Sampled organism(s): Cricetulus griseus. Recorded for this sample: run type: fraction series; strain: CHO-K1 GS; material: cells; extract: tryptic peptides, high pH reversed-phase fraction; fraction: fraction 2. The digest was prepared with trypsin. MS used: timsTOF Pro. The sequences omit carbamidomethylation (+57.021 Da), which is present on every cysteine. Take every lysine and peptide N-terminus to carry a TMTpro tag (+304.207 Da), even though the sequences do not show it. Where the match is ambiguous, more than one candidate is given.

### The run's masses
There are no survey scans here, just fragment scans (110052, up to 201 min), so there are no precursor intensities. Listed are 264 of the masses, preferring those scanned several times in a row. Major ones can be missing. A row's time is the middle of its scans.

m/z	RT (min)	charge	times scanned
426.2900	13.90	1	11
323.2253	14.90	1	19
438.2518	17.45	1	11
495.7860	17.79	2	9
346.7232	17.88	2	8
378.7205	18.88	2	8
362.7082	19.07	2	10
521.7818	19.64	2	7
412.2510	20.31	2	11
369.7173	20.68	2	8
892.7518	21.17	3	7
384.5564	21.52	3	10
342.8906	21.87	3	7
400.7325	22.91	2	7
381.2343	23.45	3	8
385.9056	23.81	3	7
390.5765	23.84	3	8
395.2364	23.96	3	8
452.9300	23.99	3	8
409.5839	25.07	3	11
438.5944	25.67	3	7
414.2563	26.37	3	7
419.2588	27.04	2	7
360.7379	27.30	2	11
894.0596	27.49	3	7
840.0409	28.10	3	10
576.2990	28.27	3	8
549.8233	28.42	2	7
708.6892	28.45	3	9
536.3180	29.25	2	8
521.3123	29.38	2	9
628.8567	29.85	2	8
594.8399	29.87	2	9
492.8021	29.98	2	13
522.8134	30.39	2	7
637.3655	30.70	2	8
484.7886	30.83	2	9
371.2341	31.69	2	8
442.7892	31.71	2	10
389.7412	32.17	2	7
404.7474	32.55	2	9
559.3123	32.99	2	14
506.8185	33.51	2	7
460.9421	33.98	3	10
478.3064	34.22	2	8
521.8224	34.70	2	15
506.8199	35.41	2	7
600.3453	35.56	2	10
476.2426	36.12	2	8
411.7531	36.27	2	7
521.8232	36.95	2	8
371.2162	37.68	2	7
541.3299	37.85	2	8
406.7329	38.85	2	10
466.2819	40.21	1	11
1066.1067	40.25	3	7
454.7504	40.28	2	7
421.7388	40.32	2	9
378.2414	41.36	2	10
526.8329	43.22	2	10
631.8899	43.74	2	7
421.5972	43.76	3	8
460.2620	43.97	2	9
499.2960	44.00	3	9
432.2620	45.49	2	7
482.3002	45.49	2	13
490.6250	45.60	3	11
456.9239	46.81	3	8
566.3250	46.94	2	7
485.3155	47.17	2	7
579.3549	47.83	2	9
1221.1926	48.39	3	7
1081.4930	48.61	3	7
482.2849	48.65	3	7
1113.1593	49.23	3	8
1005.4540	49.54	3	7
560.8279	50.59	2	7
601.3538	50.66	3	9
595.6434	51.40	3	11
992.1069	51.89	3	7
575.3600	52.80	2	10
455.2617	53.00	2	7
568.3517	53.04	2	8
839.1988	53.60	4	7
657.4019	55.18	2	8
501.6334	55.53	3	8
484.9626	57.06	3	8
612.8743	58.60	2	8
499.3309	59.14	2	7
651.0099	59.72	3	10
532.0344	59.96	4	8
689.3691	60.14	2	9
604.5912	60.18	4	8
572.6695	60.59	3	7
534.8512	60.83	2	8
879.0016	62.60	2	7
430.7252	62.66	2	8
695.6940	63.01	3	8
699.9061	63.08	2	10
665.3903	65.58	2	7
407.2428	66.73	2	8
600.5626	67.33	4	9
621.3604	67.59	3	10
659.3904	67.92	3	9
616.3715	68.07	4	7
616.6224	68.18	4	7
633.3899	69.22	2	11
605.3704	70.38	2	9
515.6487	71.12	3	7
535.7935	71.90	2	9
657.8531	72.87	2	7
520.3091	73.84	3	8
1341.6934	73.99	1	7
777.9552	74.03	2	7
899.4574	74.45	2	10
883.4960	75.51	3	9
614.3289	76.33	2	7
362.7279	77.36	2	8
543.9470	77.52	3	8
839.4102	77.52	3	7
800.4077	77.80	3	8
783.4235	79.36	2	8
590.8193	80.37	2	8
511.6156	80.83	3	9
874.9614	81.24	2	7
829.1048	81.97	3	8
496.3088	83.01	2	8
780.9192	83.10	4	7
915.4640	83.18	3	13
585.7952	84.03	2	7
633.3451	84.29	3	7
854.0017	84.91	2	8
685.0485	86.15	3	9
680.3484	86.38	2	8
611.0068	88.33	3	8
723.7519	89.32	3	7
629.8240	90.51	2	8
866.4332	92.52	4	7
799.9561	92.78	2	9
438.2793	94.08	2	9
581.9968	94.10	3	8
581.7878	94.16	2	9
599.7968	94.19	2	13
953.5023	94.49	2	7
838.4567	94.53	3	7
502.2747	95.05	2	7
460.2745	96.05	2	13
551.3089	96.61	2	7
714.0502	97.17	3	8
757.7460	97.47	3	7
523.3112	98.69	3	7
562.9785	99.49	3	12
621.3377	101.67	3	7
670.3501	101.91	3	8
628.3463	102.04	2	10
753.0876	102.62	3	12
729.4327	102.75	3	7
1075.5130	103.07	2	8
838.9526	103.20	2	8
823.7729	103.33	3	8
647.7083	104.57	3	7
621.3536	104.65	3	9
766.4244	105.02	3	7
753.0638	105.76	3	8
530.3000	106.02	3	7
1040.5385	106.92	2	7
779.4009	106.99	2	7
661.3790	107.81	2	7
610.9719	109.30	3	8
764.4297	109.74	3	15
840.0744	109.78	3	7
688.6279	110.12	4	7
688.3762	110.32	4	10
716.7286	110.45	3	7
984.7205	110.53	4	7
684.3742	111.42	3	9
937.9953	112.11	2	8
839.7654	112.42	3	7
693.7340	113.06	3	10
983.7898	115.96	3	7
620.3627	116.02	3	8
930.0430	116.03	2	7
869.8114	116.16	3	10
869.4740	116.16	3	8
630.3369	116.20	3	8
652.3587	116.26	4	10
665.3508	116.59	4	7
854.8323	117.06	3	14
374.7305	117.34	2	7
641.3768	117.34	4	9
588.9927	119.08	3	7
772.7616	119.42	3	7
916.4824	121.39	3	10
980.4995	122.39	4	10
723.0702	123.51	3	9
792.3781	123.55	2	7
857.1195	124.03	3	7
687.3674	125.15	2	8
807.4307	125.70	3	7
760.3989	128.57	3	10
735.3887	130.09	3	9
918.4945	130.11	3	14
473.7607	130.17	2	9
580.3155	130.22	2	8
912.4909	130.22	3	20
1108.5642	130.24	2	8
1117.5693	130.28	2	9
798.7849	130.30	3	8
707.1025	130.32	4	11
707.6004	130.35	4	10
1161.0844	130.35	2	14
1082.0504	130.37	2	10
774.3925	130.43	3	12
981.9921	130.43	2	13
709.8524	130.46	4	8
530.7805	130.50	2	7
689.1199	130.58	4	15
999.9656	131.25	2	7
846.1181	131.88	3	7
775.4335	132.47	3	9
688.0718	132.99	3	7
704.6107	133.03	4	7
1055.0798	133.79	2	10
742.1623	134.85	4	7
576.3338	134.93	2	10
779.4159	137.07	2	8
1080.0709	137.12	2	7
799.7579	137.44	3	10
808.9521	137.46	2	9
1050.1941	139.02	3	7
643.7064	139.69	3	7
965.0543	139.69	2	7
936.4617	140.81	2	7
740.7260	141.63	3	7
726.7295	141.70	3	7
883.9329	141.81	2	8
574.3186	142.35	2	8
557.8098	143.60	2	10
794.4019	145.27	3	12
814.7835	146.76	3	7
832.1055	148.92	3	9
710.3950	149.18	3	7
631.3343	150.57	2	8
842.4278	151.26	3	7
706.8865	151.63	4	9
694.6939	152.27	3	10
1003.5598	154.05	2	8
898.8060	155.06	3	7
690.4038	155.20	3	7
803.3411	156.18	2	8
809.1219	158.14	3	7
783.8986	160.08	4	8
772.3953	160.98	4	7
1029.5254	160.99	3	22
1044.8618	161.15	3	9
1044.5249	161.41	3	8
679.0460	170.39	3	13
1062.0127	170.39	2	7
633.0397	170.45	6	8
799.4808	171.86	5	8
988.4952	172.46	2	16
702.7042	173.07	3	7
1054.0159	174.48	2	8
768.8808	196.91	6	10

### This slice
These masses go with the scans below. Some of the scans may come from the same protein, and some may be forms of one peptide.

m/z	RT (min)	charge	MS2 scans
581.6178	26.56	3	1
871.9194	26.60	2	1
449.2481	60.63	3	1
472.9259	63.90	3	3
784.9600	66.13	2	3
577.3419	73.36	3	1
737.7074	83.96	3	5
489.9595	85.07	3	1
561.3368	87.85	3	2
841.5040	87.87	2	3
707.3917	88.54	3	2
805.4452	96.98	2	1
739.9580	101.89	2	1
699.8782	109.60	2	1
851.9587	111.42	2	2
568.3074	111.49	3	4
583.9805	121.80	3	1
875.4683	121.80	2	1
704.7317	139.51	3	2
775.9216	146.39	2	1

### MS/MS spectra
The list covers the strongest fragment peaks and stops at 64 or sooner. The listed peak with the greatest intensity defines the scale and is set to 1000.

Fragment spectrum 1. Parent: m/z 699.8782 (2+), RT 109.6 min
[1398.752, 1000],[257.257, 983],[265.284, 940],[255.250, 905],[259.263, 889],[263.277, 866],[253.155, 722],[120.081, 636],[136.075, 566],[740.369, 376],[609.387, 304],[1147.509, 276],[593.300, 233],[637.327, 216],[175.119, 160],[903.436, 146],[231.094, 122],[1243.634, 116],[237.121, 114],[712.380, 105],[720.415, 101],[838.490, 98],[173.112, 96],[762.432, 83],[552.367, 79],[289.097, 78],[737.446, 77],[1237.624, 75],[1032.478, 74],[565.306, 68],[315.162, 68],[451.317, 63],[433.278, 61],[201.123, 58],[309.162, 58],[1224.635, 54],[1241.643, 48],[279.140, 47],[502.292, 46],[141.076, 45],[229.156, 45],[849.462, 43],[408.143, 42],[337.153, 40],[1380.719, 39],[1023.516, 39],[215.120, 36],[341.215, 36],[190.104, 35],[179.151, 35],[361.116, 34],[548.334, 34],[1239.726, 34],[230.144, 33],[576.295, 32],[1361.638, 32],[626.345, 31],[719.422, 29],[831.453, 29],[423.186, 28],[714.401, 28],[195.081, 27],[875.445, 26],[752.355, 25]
Candidate sequences:
1. ATAVDSLFDR (confidence 0.90)
Peak annotations: 175.12 -> y1; 637.33 -> y5; 752.36 -> y6; 1023.52 -> y9; 548.33 -> b3; 762.43 -> b5; 849.46 -> b6; 1224.64 -> b9; 831.45 -> b6-H2O; 1398.75 -> precursor; 120.08 -> Imm-F
Likely interfering peptide: QCFYEDITQGTK, 3+, precursor 700.03. Ions: 451.32 -> y1; 552.37 -> y2; 593.30 -> b2; 609.39 -> y3; 737.45 -> y4; 740.37 -> b3; 838.49 -> y5; 903.44 -> b4; 1032.48 -> b5; 1147.51 -> b6; 1361.64 -> b8

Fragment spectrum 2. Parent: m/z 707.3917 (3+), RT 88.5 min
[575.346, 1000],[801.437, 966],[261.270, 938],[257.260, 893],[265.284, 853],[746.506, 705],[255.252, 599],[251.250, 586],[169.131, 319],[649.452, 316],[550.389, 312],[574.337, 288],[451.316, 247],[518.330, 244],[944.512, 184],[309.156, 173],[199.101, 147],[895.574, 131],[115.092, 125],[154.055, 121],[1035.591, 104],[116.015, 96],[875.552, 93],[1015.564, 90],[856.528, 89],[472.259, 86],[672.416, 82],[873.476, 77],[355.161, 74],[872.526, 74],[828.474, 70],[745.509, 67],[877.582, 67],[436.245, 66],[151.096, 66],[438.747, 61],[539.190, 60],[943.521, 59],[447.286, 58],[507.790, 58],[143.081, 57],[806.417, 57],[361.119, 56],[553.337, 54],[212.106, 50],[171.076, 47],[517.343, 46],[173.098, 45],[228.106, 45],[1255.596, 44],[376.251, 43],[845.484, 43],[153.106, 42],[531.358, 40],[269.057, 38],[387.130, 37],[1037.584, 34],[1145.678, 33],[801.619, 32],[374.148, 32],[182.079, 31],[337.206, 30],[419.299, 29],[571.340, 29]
Candidate sequences:
1. AAAGPEAAAACEPVVK (confidence 0.99)
Peak annotations: 451.32 -> y1; 550.39 -> y2; 649.45 -> y3; 746.51 -> y4; 875.55 -> y5; 1035.59 -> y6; 376.25 -> b1; 447.29 -> b2; 518.33 -> b3; 575.35 -> b4; 801.44 -> b6; 943.52 -> b8; 419.30 -> a2; 355.16 -> internal-AGPE; 361.12 -> internal-ACE; 374.15 -> internal-AAAC; 387.13 -> internal-CEP

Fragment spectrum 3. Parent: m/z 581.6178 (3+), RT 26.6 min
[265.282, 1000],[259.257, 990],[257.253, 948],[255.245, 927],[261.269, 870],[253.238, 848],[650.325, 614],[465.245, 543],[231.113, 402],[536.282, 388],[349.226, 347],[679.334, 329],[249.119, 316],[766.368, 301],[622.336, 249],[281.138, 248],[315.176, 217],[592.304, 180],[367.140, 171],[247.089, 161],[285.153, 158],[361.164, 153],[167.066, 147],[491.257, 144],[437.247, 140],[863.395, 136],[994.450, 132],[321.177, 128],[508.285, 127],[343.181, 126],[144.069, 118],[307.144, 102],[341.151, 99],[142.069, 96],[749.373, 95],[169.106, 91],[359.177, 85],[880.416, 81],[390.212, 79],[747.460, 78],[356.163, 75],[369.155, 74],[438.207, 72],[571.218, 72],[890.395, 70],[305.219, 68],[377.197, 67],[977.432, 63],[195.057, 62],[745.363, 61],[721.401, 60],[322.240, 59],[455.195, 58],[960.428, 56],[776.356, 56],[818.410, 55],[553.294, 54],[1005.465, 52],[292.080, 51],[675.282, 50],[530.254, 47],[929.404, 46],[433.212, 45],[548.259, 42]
Candidate sequences:
1. CANVNNSSTTSQR (confidence 0.99)
Peak annotations: 390.21 -> y3; 491.26 -> y4; 592.30 -> y5; 679.33 -> y6; 766.37 -> y7; 880.42 -> y8; 994.45 -> y9; 465.25 -> b1; 536.28 -> b2; 650.33 -> b3; 977.43 -> y9-NH3; 437.25 -> a1; 508.29 -> a2; 622.34 -> a3; 285.15 -> internal-ANV

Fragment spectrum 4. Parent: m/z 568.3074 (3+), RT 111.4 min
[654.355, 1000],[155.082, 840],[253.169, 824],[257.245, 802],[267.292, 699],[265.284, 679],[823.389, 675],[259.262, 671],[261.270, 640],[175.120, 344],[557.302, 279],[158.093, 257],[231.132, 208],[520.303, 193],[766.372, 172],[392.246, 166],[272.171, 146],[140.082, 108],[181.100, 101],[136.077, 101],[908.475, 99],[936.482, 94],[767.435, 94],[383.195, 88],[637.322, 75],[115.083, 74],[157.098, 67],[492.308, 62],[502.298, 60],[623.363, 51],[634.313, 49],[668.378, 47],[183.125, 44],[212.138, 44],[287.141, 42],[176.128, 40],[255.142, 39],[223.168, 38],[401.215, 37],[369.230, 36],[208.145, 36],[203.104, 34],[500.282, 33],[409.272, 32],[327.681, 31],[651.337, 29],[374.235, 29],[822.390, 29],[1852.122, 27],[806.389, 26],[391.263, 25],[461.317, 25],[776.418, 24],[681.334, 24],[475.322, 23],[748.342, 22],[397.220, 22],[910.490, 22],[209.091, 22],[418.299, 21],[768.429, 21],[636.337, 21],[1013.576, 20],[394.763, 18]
Candidate sequences:
1. SQMDGLIPGVEPR (confidence 0.99)
Peak annotations: 175.12 -> y1; 272.17 -> y2; 401.22 -> y3; 500.28 -> y4; 557.30 -> y5; 654.36 -> y6; 327.68 -> y6++; 767.44 -> y7; 392.25 -> b1; 520.30 -> b2; 651.34 -> b3; 766.37 -> b4; 823.39 -> b5; 936.48 -> b6; 158.09 -> y1-NH3; 255.14 -> y2-NH3; 636.34 -> y6-H2O; 637.32 -> y6-NH3; 502.30 -> b2-H2O; 634.31 -> b3-NH3; 492.31 -> a2; 908.48 -> a6

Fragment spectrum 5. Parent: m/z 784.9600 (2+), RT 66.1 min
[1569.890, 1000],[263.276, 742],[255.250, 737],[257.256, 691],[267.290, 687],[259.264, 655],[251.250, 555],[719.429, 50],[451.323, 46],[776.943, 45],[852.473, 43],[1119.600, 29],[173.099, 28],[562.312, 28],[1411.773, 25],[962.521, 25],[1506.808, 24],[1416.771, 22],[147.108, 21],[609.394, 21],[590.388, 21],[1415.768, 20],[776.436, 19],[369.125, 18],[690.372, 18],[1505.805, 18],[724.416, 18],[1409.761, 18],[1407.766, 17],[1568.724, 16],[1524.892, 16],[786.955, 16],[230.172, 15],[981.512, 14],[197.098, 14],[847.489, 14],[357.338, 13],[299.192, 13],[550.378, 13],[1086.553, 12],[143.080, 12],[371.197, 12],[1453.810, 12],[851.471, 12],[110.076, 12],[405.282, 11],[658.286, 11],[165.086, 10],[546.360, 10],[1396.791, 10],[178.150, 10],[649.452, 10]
Candidate sequences:
1. QEAGTEVVK (confidence 0.60)
2. other (confidence 0.40)
Peak annotations: 451.32 -> y1; 550.38 -> y2; 649.45 -> y3; 562.31 -> b2; 690.37 -> b4; 1119.60 -> y8-NH3; 405.28 -> a1; 776.44 -> precursor-NH3++

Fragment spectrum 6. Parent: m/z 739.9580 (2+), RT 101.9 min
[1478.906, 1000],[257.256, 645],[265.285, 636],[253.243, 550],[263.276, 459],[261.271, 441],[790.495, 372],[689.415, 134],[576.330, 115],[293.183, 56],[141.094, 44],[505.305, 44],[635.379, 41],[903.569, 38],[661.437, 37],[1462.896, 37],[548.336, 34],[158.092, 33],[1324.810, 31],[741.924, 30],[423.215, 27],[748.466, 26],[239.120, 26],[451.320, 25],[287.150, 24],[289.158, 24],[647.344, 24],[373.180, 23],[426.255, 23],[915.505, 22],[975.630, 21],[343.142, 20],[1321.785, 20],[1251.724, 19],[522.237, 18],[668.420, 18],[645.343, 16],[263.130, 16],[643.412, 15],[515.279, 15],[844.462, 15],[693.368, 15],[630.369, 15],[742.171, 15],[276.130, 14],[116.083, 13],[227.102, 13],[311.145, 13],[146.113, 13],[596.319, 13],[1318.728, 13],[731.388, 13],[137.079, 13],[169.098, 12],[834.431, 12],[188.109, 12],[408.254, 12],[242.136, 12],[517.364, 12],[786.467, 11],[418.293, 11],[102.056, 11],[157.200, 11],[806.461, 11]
Candidate sequences:
1. AEAIPELK (confidence 0.55)
2. other (confidence 0.45)
Peak annotations: 451.32 -> y1; 790.50 -> y4; 903.57 -> y5; 576.33 -> b3; 689.42 -> b4; 786.47 -> b5; 915.51 -> b6; 548.34 -> a3; 1478.91 -> precursor; 102.06 -> Imm-E

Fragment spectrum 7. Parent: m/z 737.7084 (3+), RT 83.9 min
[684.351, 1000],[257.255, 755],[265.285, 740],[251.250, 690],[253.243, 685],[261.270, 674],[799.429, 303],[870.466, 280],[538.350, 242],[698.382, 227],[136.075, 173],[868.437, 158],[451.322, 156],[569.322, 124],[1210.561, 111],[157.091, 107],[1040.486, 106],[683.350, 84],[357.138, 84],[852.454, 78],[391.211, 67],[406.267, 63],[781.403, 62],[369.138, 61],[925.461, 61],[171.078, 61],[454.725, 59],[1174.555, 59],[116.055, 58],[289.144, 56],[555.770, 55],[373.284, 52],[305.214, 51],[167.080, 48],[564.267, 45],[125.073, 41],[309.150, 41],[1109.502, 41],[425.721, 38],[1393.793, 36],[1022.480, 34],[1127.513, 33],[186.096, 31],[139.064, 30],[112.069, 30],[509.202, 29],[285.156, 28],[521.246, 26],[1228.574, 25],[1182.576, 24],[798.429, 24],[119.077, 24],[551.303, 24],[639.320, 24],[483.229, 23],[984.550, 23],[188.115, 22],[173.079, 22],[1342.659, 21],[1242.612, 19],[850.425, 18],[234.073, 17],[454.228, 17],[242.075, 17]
Candidate sequences:
1. TYDPSGDSTLATCSK (confidence 0.99)
Peak annotations: 451.32 -> y1; 538.35 -> y2; 698.38 -> y3; 799.43 -> y4; 870.47 -> y5; 406.27 -> b1; 569.32 -> b2; 684.35 -> b3; 781.40 -> b4; 868.44 -> b5; 925.46 -> b6; 1040.49 -> b7; 1127.51 -> b8; 1228.57 -> b9; 391.21 -> y4-H2O++; 852.45 -> y5-H2O; 850.43 -> b5-H2O; 1022.48 -> b7-H2O; 1109.50 -> b8-H2O; 1210.56 -> b9-H2O; 357.14 -> internal-DPSG; 136.08 -> Imm-Y; 305.21 -> cleaved tag

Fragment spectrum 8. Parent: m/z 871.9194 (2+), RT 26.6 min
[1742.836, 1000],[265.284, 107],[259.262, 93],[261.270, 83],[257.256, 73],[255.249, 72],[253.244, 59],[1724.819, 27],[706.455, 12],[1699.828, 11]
Candidate sequences:
1. CANVNNSSTTSQR (confidence 0.60)
2. other (confidence 0.40)
Peak annotations: 1742.84 -> precursor

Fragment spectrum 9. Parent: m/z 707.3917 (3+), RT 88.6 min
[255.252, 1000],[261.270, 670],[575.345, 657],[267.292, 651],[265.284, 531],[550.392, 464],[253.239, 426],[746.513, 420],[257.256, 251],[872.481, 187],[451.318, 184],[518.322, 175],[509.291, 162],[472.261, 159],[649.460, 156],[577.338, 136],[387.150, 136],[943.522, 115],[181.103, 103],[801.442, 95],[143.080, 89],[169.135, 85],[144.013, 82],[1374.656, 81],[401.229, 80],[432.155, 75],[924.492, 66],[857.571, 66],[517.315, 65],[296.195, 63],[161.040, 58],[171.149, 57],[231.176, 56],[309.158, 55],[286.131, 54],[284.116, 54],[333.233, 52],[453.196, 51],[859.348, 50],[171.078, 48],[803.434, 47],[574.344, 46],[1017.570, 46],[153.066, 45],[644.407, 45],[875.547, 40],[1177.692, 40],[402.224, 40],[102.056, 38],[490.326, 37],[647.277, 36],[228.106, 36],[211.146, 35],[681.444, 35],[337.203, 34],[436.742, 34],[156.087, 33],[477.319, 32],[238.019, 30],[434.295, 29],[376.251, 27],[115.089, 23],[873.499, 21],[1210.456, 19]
Same precursor as scan 2 and at about the same time. The peaks in common include scan 2's b4, b6, b8, y1, y2, y3, y4 and y5.
Candidate sequences:
1. AAAGPEAAAACEPVVK (confidence 0.99)
Peak annotations: 451.32 -> y1; 550.39 -> y2; 649.46 -> y3; 746.51 -> y4; 875.55 -> y5; 376.25 -> b1; 518.32 -> b3; 575.35 -> b4; 801.44 -> b6; 872.48 -> b7; 943.52 -> b8; 1374.66 -> b12; 434.30 -> y1-NH3; 1017.57 -> y6-H2O; 509.29 -> y6-H2O++; 490.33 -> a3; 296.20 -> internal-PVV; 432.16 -> internal-AACE; 102.06 -> Imm-E

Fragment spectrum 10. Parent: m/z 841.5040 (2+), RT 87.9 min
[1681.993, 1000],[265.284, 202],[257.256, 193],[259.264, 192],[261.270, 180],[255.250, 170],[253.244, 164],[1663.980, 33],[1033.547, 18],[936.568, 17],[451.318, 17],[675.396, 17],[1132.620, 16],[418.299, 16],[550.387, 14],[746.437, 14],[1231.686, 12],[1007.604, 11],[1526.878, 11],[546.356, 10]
Candidate sequences:
1. IQEAGTEVVK (confidence 0.90)
Peak annotations: 451.32 -> y1; 550.39 -> y2; 936.57 -> y6; 1007.60 -> y7; 418.30 -> b1; 546.36 -> b2; 675.40 -> b3; 746.44 -> b4; 1033.55 -> b7; 1132.62 -> b8; 1231.69 -> b9; 1681.99 -> precursor

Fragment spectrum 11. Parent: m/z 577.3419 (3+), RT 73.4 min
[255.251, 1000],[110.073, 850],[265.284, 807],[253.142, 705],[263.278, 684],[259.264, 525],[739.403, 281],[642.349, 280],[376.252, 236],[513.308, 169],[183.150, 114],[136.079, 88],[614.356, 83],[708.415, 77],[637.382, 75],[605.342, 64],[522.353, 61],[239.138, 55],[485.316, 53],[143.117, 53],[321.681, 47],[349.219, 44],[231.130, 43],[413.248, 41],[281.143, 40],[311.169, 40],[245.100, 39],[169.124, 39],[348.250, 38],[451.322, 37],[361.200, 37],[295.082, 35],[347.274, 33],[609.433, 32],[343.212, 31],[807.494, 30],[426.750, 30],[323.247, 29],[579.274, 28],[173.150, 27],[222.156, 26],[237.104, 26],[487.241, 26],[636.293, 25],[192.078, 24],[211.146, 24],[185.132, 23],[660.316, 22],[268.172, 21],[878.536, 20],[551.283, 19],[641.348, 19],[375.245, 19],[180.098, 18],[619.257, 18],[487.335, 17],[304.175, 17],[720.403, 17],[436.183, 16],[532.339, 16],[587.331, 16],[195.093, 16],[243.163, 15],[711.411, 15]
Candidate sequences:
1. AHEPLAVADAK (confidence 0.99)
Peak annotations: 451.32 -> y1; 522.35 -> y2; 637.38 -> y3; 708.42 -> y4; 807.49 -> y5; 878.54 -> y6; 376.25 -> b1; 513.31 -> b2; 642.35 -> b3; 321.68 -> b3++; 739.40 -> b4; 426.75 -> b5++; 361.20 -> b4-H2O++; 348.25 -> a1; 485.32 -> a2; 614.36 -> a3; 711.41 -> a4; 110.07 -> Imm-H

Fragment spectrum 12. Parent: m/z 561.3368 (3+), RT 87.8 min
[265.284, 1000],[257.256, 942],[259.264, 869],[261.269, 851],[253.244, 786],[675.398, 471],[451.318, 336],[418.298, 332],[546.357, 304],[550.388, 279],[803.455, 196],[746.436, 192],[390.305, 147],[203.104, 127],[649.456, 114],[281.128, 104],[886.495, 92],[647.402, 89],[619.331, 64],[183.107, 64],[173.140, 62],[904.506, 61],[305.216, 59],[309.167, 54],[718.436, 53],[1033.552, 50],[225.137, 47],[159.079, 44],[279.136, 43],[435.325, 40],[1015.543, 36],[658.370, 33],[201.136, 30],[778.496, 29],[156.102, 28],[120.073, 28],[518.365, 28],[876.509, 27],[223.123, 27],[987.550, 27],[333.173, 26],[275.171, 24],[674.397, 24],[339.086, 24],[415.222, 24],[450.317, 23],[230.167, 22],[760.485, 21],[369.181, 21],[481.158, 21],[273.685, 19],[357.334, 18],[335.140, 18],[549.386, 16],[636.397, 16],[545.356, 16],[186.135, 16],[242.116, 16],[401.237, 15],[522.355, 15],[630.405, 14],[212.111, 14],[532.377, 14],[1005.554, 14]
The same neutral mass as scan 10, at another charge and at about the same time. Shared peaks include scan 10's b1, b2, b3, b4, b7, y1 and y2.
Candidate sequences:
1. IQEAGTEVVK (confidence 0.99)
Peak annotations: 451.32 -> y1; 550.39 -> y2; 649.46 -> y3; 778.50 -> y4; 418.30 -> b1; 546.36 -> b2; 675.40 -> b3; 746.44 -> b4; 803.46 -> b5; 904.51 -> b6; 1033.55 -> b7; 532.38 -> y2-H2O; 760.49 -> y4-H2O; 658.37 -> b3-NH3; 886.50 -> b6-H2O; 1015.54 -> b7-H2O; 390.31 -> a1; 518.37 -> a2; 647.40 -> a3; 718.44 -> a4; 876.51 -> a6; 1005.55 -> a7; 305.22 -> cleaved tag

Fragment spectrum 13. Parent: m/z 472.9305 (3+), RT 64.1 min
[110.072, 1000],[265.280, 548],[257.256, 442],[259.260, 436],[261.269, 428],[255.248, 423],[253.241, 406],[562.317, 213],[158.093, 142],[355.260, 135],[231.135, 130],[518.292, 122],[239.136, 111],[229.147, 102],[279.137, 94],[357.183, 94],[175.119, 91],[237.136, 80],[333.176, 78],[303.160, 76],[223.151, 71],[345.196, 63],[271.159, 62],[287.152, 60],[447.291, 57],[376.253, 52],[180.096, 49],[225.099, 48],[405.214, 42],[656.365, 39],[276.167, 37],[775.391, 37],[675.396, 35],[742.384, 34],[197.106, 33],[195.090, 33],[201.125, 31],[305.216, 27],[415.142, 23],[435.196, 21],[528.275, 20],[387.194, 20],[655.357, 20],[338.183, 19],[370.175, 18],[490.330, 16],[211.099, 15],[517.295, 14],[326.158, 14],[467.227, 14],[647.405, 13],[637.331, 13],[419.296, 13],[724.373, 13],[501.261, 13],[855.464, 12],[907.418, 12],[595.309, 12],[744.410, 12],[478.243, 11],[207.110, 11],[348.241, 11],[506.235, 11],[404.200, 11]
Candidate sequences:
1. AADLSHIETR (confidence 0.99)
Peak annotations: 175.12 -> y1; 276.17 -> y2; 405.21 -> y3; 518.29 -> y4; 655.36 -> y5; 742.38 -> y6; 855.46 -> y7; 376.25 -> b1; 447.29 -> b2; 562.32 -> b3; 675.40 -> b4; 158.09 -> y1-NH3; 387.19 -> y3-H2O; 501.26 -> y4-NH3; 637.33 -> y5-H2O; 724.37 -> y6-H2O; 744.41 -> b5-H2O; 419.30 -> a2; 647.41 -> a4; 338.18 -> internal-LSH; 467.23 -> internal-SHIE; 110.07 -> Imm-H; 305.22 -> cleaved tag

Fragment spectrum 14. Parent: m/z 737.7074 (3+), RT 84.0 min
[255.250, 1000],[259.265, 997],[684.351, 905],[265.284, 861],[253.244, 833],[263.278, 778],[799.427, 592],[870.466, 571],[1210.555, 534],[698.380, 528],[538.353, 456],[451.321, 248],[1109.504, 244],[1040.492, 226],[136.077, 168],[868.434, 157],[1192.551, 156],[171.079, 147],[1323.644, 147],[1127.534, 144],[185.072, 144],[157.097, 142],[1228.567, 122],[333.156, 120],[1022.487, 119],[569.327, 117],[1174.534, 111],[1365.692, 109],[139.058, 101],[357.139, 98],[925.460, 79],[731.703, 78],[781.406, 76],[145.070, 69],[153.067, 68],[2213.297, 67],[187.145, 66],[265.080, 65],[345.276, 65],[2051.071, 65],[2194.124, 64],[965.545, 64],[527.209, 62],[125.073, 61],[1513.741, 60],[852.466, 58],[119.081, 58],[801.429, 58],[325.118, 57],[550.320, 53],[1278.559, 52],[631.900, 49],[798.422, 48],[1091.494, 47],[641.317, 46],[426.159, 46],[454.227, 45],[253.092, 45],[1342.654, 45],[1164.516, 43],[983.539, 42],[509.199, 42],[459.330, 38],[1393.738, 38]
Same precursor as scan 7 and at about the same time. Recurring here: that scan's b7, b8, b9, y1, y2, y3, y4 and y5.
Candidate sequences:
1. TYDPSGDSTLATCSK (confidence 0.99)
Peak annotations: 451.32 -> y1; 538.35 -> y2; 698.38 -> y3; 799.43 -> y4; 870.47 -> y5; 983.54 -> y6; 569.33 -> b2; 684.35 -> b3; 781.41 -> b4; 868.43 -> b5; 925.46 -> b6; 1040.49 -> b7; 1127.53 -> b8; 1228.57 -> b9; 1513.74 -> b12; 852.47 -> y5-H2O; 965.55 -> y6-H2O; 1022.49 -> b7-H2O; 1109.50 -> b8-H2O; 1210.56 -> b9-H2O; 1323.64 -> b10-H2O; 731.70 -> precursor-H2O+++; 357.14 -> internal-DPSG; 136.08 -> Imm-Y

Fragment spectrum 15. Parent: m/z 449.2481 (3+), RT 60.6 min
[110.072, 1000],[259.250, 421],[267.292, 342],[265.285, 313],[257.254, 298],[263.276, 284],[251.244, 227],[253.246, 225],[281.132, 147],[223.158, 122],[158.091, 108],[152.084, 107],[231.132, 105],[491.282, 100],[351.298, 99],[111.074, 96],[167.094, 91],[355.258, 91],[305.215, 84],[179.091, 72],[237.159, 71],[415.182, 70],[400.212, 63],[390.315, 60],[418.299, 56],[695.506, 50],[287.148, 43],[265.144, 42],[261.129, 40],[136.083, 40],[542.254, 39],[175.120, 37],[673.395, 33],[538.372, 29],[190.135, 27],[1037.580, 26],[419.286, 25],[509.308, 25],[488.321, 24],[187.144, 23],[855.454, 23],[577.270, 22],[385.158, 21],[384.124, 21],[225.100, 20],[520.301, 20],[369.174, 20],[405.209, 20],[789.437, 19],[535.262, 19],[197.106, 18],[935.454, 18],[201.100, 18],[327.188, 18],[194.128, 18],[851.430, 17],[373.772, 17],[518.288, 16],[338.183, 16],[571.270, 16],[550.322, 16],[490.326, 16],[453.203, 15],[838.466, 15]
Candidate sequences: no confident match

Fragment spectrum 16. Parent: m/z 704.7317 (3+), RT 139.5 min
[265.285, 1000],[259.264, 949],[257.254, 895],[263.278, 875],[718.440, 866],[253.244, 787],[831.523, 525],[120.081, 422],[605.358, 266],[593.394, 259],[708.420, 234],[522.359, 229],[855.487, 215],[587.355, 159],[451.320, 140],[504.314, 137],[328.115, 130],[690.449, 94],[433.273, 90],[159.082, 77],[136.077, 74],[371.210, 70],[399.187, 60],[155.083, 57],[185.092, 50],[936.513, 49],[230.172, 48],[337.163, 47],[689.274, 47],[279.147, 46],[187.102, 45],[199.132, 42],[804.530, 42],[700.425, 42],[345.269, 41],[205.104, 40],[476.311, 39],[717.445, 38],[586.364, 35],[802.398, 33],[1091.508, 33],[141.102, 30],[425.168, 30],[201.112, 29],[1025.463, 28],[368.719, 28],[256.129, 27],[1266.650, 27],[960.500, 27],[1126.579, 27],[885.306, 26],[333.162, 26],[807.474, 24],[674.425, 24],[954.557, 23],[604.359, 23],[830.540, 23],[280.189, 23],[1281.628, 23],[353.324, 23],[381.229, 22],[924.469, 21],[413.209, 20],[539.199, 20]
Candidate sequences:
1. QATLIPDDVFDAAK (confidence 0.99)
Peak annotations: 451.32 -> y1; 522.36 -> y2; 593.39 -> y3; 708.42 -> y4; 855.49 -> y5; 954.56 -> y6; 433.27 -> b1; 504.31 -> b2; 605.36 -> b3; 718.44 -> b4; 831.52 -> b5; 700.43 -> b4-H2O; 476.31 -> a2; 690.45 -> a4; 328.12 -> internal-PDD; 689.27 -> internal-PDDVFD; 120.08 -> Imm-F

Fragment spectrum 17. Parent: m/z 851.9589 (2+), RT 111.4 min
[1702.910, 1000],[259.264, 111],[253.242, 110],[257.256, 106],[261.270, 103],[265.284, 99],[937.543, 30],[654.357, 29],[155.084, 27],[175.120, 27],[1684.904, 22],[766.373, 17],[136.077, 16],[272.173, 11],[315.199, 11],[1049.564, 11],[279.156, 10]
The same neutral mass as scan 4, in a different charge state and at about the same time. The peaks in common include scan 4's b4, y1, y2 and y6.
Candidate sequences:
1. SQMDGLIPGVEPR (confidence 0.90)
Peak annotations: 175.12 -> y1; 272.17 -> y2; 654.36 -> y6; 937.54 -> y9; 766.37 -> b4; 1049.56 -> b7; 1702.91 -> precursor

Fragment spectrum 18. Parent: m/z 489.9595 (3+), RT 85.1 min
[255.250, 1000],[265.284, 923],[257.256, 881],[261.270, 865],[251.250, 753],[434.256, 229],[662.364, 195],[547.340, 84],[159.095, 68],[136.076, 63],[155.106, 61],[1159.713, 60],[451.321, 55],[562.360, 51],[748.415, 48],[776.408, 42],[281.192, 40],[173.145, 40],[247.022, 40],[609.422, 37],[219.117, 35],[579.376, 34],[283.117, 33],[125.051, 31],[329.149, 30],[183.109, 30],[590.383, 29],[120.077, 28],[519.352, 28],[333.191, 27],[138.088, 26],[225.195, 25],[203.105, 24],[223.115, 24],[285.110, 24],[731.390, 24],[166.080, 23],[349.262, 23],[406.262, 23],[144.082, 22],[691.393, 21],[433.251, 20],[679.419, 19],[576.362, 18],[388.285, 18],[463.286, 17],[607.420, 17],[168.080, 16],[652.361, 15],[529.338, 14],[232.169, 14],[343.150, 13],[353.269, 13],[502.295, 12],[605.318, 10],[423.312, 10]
Candidate sequences:
1. ELDNLQK (confidence 0.90)
Peak annotations: 451.32 -> y1; 579.38 -> y2; 434.26 -> b1; 547.34 -> b2; 662.36 -> b3; 776.41 -> b4; 406.26 -> a1; 748.42 -> a4

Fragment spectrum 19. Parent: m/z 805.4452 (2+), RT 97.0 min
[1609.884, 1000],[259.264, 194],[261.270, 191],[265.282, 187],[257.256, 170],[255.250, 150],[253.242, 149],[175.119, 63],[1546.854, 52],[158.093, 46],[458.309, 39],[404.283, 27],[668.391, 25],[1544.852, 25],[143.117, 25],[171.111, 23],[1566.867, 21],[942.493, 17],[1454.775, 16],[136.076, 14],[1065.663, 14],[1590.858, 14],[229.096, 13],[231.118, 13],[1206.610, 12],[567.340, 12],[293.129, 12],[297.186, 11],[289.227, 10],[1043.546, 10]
Candidate sequences:
1. VYTPSNADIGLR (confidence 0.90)
Peak annotations: 175.12 -> y1; 458.31 -> y4; 942.49 -> y9; 1043.55 -> y10; 1206.61 -> y11; 404.28 -> b1; 567.34 -> b2; 668.39 -> b3; 158.09 -> y1-NH3; 1609.88 -> precursor; 136.08 -> Imm-Y

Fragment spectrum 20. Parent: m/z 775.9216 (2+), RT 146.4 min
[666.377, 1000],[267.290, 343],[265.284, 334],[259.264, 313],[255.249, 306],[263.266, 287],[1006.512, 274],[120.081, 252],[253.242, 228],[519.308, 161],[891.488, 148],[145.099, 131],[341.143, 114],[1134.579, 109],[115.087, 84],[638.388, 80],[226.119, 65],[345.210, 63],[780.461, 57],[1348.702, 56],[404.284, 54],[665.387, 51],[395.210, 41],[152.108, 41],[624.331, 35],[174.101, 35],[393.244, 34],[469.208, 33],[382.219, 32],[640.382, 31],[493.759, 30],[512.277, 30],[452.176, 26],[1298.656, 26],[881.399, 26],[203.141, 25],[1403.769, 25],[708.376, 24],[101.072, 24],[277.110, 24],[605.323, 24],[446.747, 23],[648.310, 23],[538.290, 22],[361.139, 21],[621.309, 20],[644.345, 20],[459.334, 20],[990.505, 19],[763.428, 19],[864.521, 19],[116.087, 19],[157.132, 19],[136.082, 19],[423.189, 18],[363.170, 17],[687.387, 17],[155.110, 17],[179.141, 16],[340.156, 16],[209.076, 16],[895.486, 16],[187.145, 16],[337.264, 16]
Candidate sequences:
1. VDFPQDQLTAL (confidence 0.99)
Peak annotations: 203.14 -> y2; 404.28 -> b1; 519.31 -> b2; 666.38 -> b3; 763.43 -> b4; 891.49 -> b5; 1006.51 -> b6; 1134.58 -> b7; 1348.70 -> b9; 638.39 -> a3; 341.14 -> internal-PQD; 101.07 -> Imm-Q; 120.08 -> Imm-F

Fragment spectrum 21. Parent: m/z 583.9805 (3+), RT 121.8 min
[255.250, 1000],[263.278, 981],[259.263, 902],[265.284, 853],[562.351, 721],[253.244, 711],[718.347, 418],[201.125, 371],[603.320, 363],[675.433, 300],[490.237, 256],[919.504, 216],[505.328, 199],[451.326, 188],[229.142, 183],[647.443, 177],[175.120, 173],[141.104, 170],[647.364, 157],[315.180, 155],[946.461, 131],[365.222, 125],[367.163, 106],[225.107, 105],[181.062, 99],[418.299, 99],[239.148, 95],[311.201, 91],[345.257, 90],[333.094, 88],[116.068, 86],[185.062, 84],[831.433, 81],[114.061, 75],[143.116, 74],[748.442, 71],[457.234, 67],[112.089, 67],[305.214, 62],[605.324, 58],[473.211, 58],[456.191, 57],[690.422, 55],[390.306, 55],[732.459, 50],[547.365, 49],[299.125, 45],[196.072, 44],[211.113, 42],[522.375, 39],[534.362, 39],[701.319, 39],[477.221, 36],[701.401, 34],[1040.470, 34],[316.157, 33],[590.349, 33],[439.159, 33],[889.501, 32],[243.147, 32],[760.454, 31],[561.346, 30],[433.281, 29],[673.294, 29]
Candidate sequences:
1. LSGLEDLDLSNNR (confidence 0.99)
Peak annotations: 175.12 -> y1; 490.24 -> y4; 603.32 -> y5; 718.35 -> y6; 831.43 -> y7; 946.46 -> y8; 418.30 -> b1; 505.33 -> b2; 562.35 -> b3; 675.43 -> b4; 919.50 -> b6; 473.21 -> y4-NH3; 701.32 -> y6-NH3; 390.31 -> a1; 534.36 -> a3; 647.44 -> a4; 305.21 -> cleaved tag

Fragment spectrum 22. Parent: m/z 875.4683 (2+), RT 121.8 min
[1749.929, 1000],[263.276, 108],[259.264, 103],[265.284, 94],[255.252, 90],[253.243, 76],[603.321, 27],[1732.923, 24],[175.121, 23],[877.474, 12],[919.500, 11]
Same neutral mass as scan 21, at another charge and at about the same time. Shared peaks include that scan's b6, y1 and y5.
Candidate sequences:
1. LSGLEDLDLSNNR (confidence 0.90)
Peak annotations: 175.12 -> y1; 603.32 -> y5; 919.50 -> b6; 1749.93 -> precursor

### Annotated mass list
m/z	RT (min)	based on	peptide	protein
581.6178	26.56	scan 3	CANVNNSSTTSQR	Dennd4c
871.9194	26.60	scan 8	CANVNNSSTTSQR (uncertain)	Dennd4c, if the peptide is right
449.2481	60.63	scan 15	no label	-
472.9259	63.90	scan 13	AADLSHIETR	Mdh2
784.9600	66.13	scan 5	QEAGTEVVK (uncertain)	Mdh2, if the peptide is right
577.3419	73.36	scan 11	AHEPLAVADAK	Nop58
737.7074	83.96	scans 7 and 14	TYDPSGDSTLATCSK	Nop58
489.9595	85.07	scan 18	ELDNLQK	Leucine-rich repeat-containing protein 40 (A0A061IMK9)
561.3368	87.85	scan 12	IQEAGTEVVK	Mdh2
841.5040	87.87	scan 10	IQEAGTEVVK	Mdh2
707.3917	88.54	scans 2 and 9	AAAGPEAAAACEPVVK	Pde12
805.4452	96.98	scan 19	VYTPSNADIGLR	Pde12
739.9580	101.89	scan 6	AEAIPELK (uncertain)	Mdh2, if the peptide is right
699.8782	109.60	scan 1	ATAVDSLFDR	Dennd4c
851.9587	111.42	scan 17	SQMDGLIPGVEPR	Nop58
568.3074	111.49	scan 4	SQMDGLIPGVEPR	Nop58
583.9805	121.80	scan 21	LSGLEDLDLSNNR	Leucine-rich repeat-containing protein 40 (A0A061IMK9)
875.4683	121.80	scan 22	LSGLEDLDLSNNR	Leucine-rich repeat-containing protein 40 (A0A061IMK9)
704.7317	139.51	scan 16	QATLIPDDVFDAAK	Leucine-rich repeat-containing protein 40 (A0A061IMK9)
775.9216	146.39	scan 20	VDFPQDQLTAL	Mdh2

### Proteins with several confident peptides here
- Scans 1 and 3: 2 peptides of DENN domain-containing protein 4C isoform X3 (Dennd4c, A0A9J7FFS4). These scans cover residues 126-138 and 591-600 of its 1960 residues. Scan 8 may belong here too.
- Scans 2, 9 and 19: 2 peptides of 2',5'-phosphodiesterase 12 (Pde12, A0A8C2MTM5). These scans cover residues 108-123 and 233-244 of its 608 residues.
- Scans 4, 7, 11, 14 and 17: 3 peptides of Nucleolar protein 58 (Nop58, A0A8C2MFF6). These scans cover residues 83-93, 121-133 and 427-441 of its 538 residues.
- Scans 10, 12, 13 and 20: 3 peptides of Malate dehydrogenase (Mdh2, A0A8C2MYN1). These scans cover residues 65-74, 216-226 and 230-239 of its 338 residues. Scans 5 and 6 may belong here too.
- Scans 16, 18, 21 and 22: 3 peptides of Leucine-rich repeat-containing protein 40 (H671_1g2558, A0A061IMK9). These scans cover residues 126-132, 173-185 and 410-423 of its 647 residues.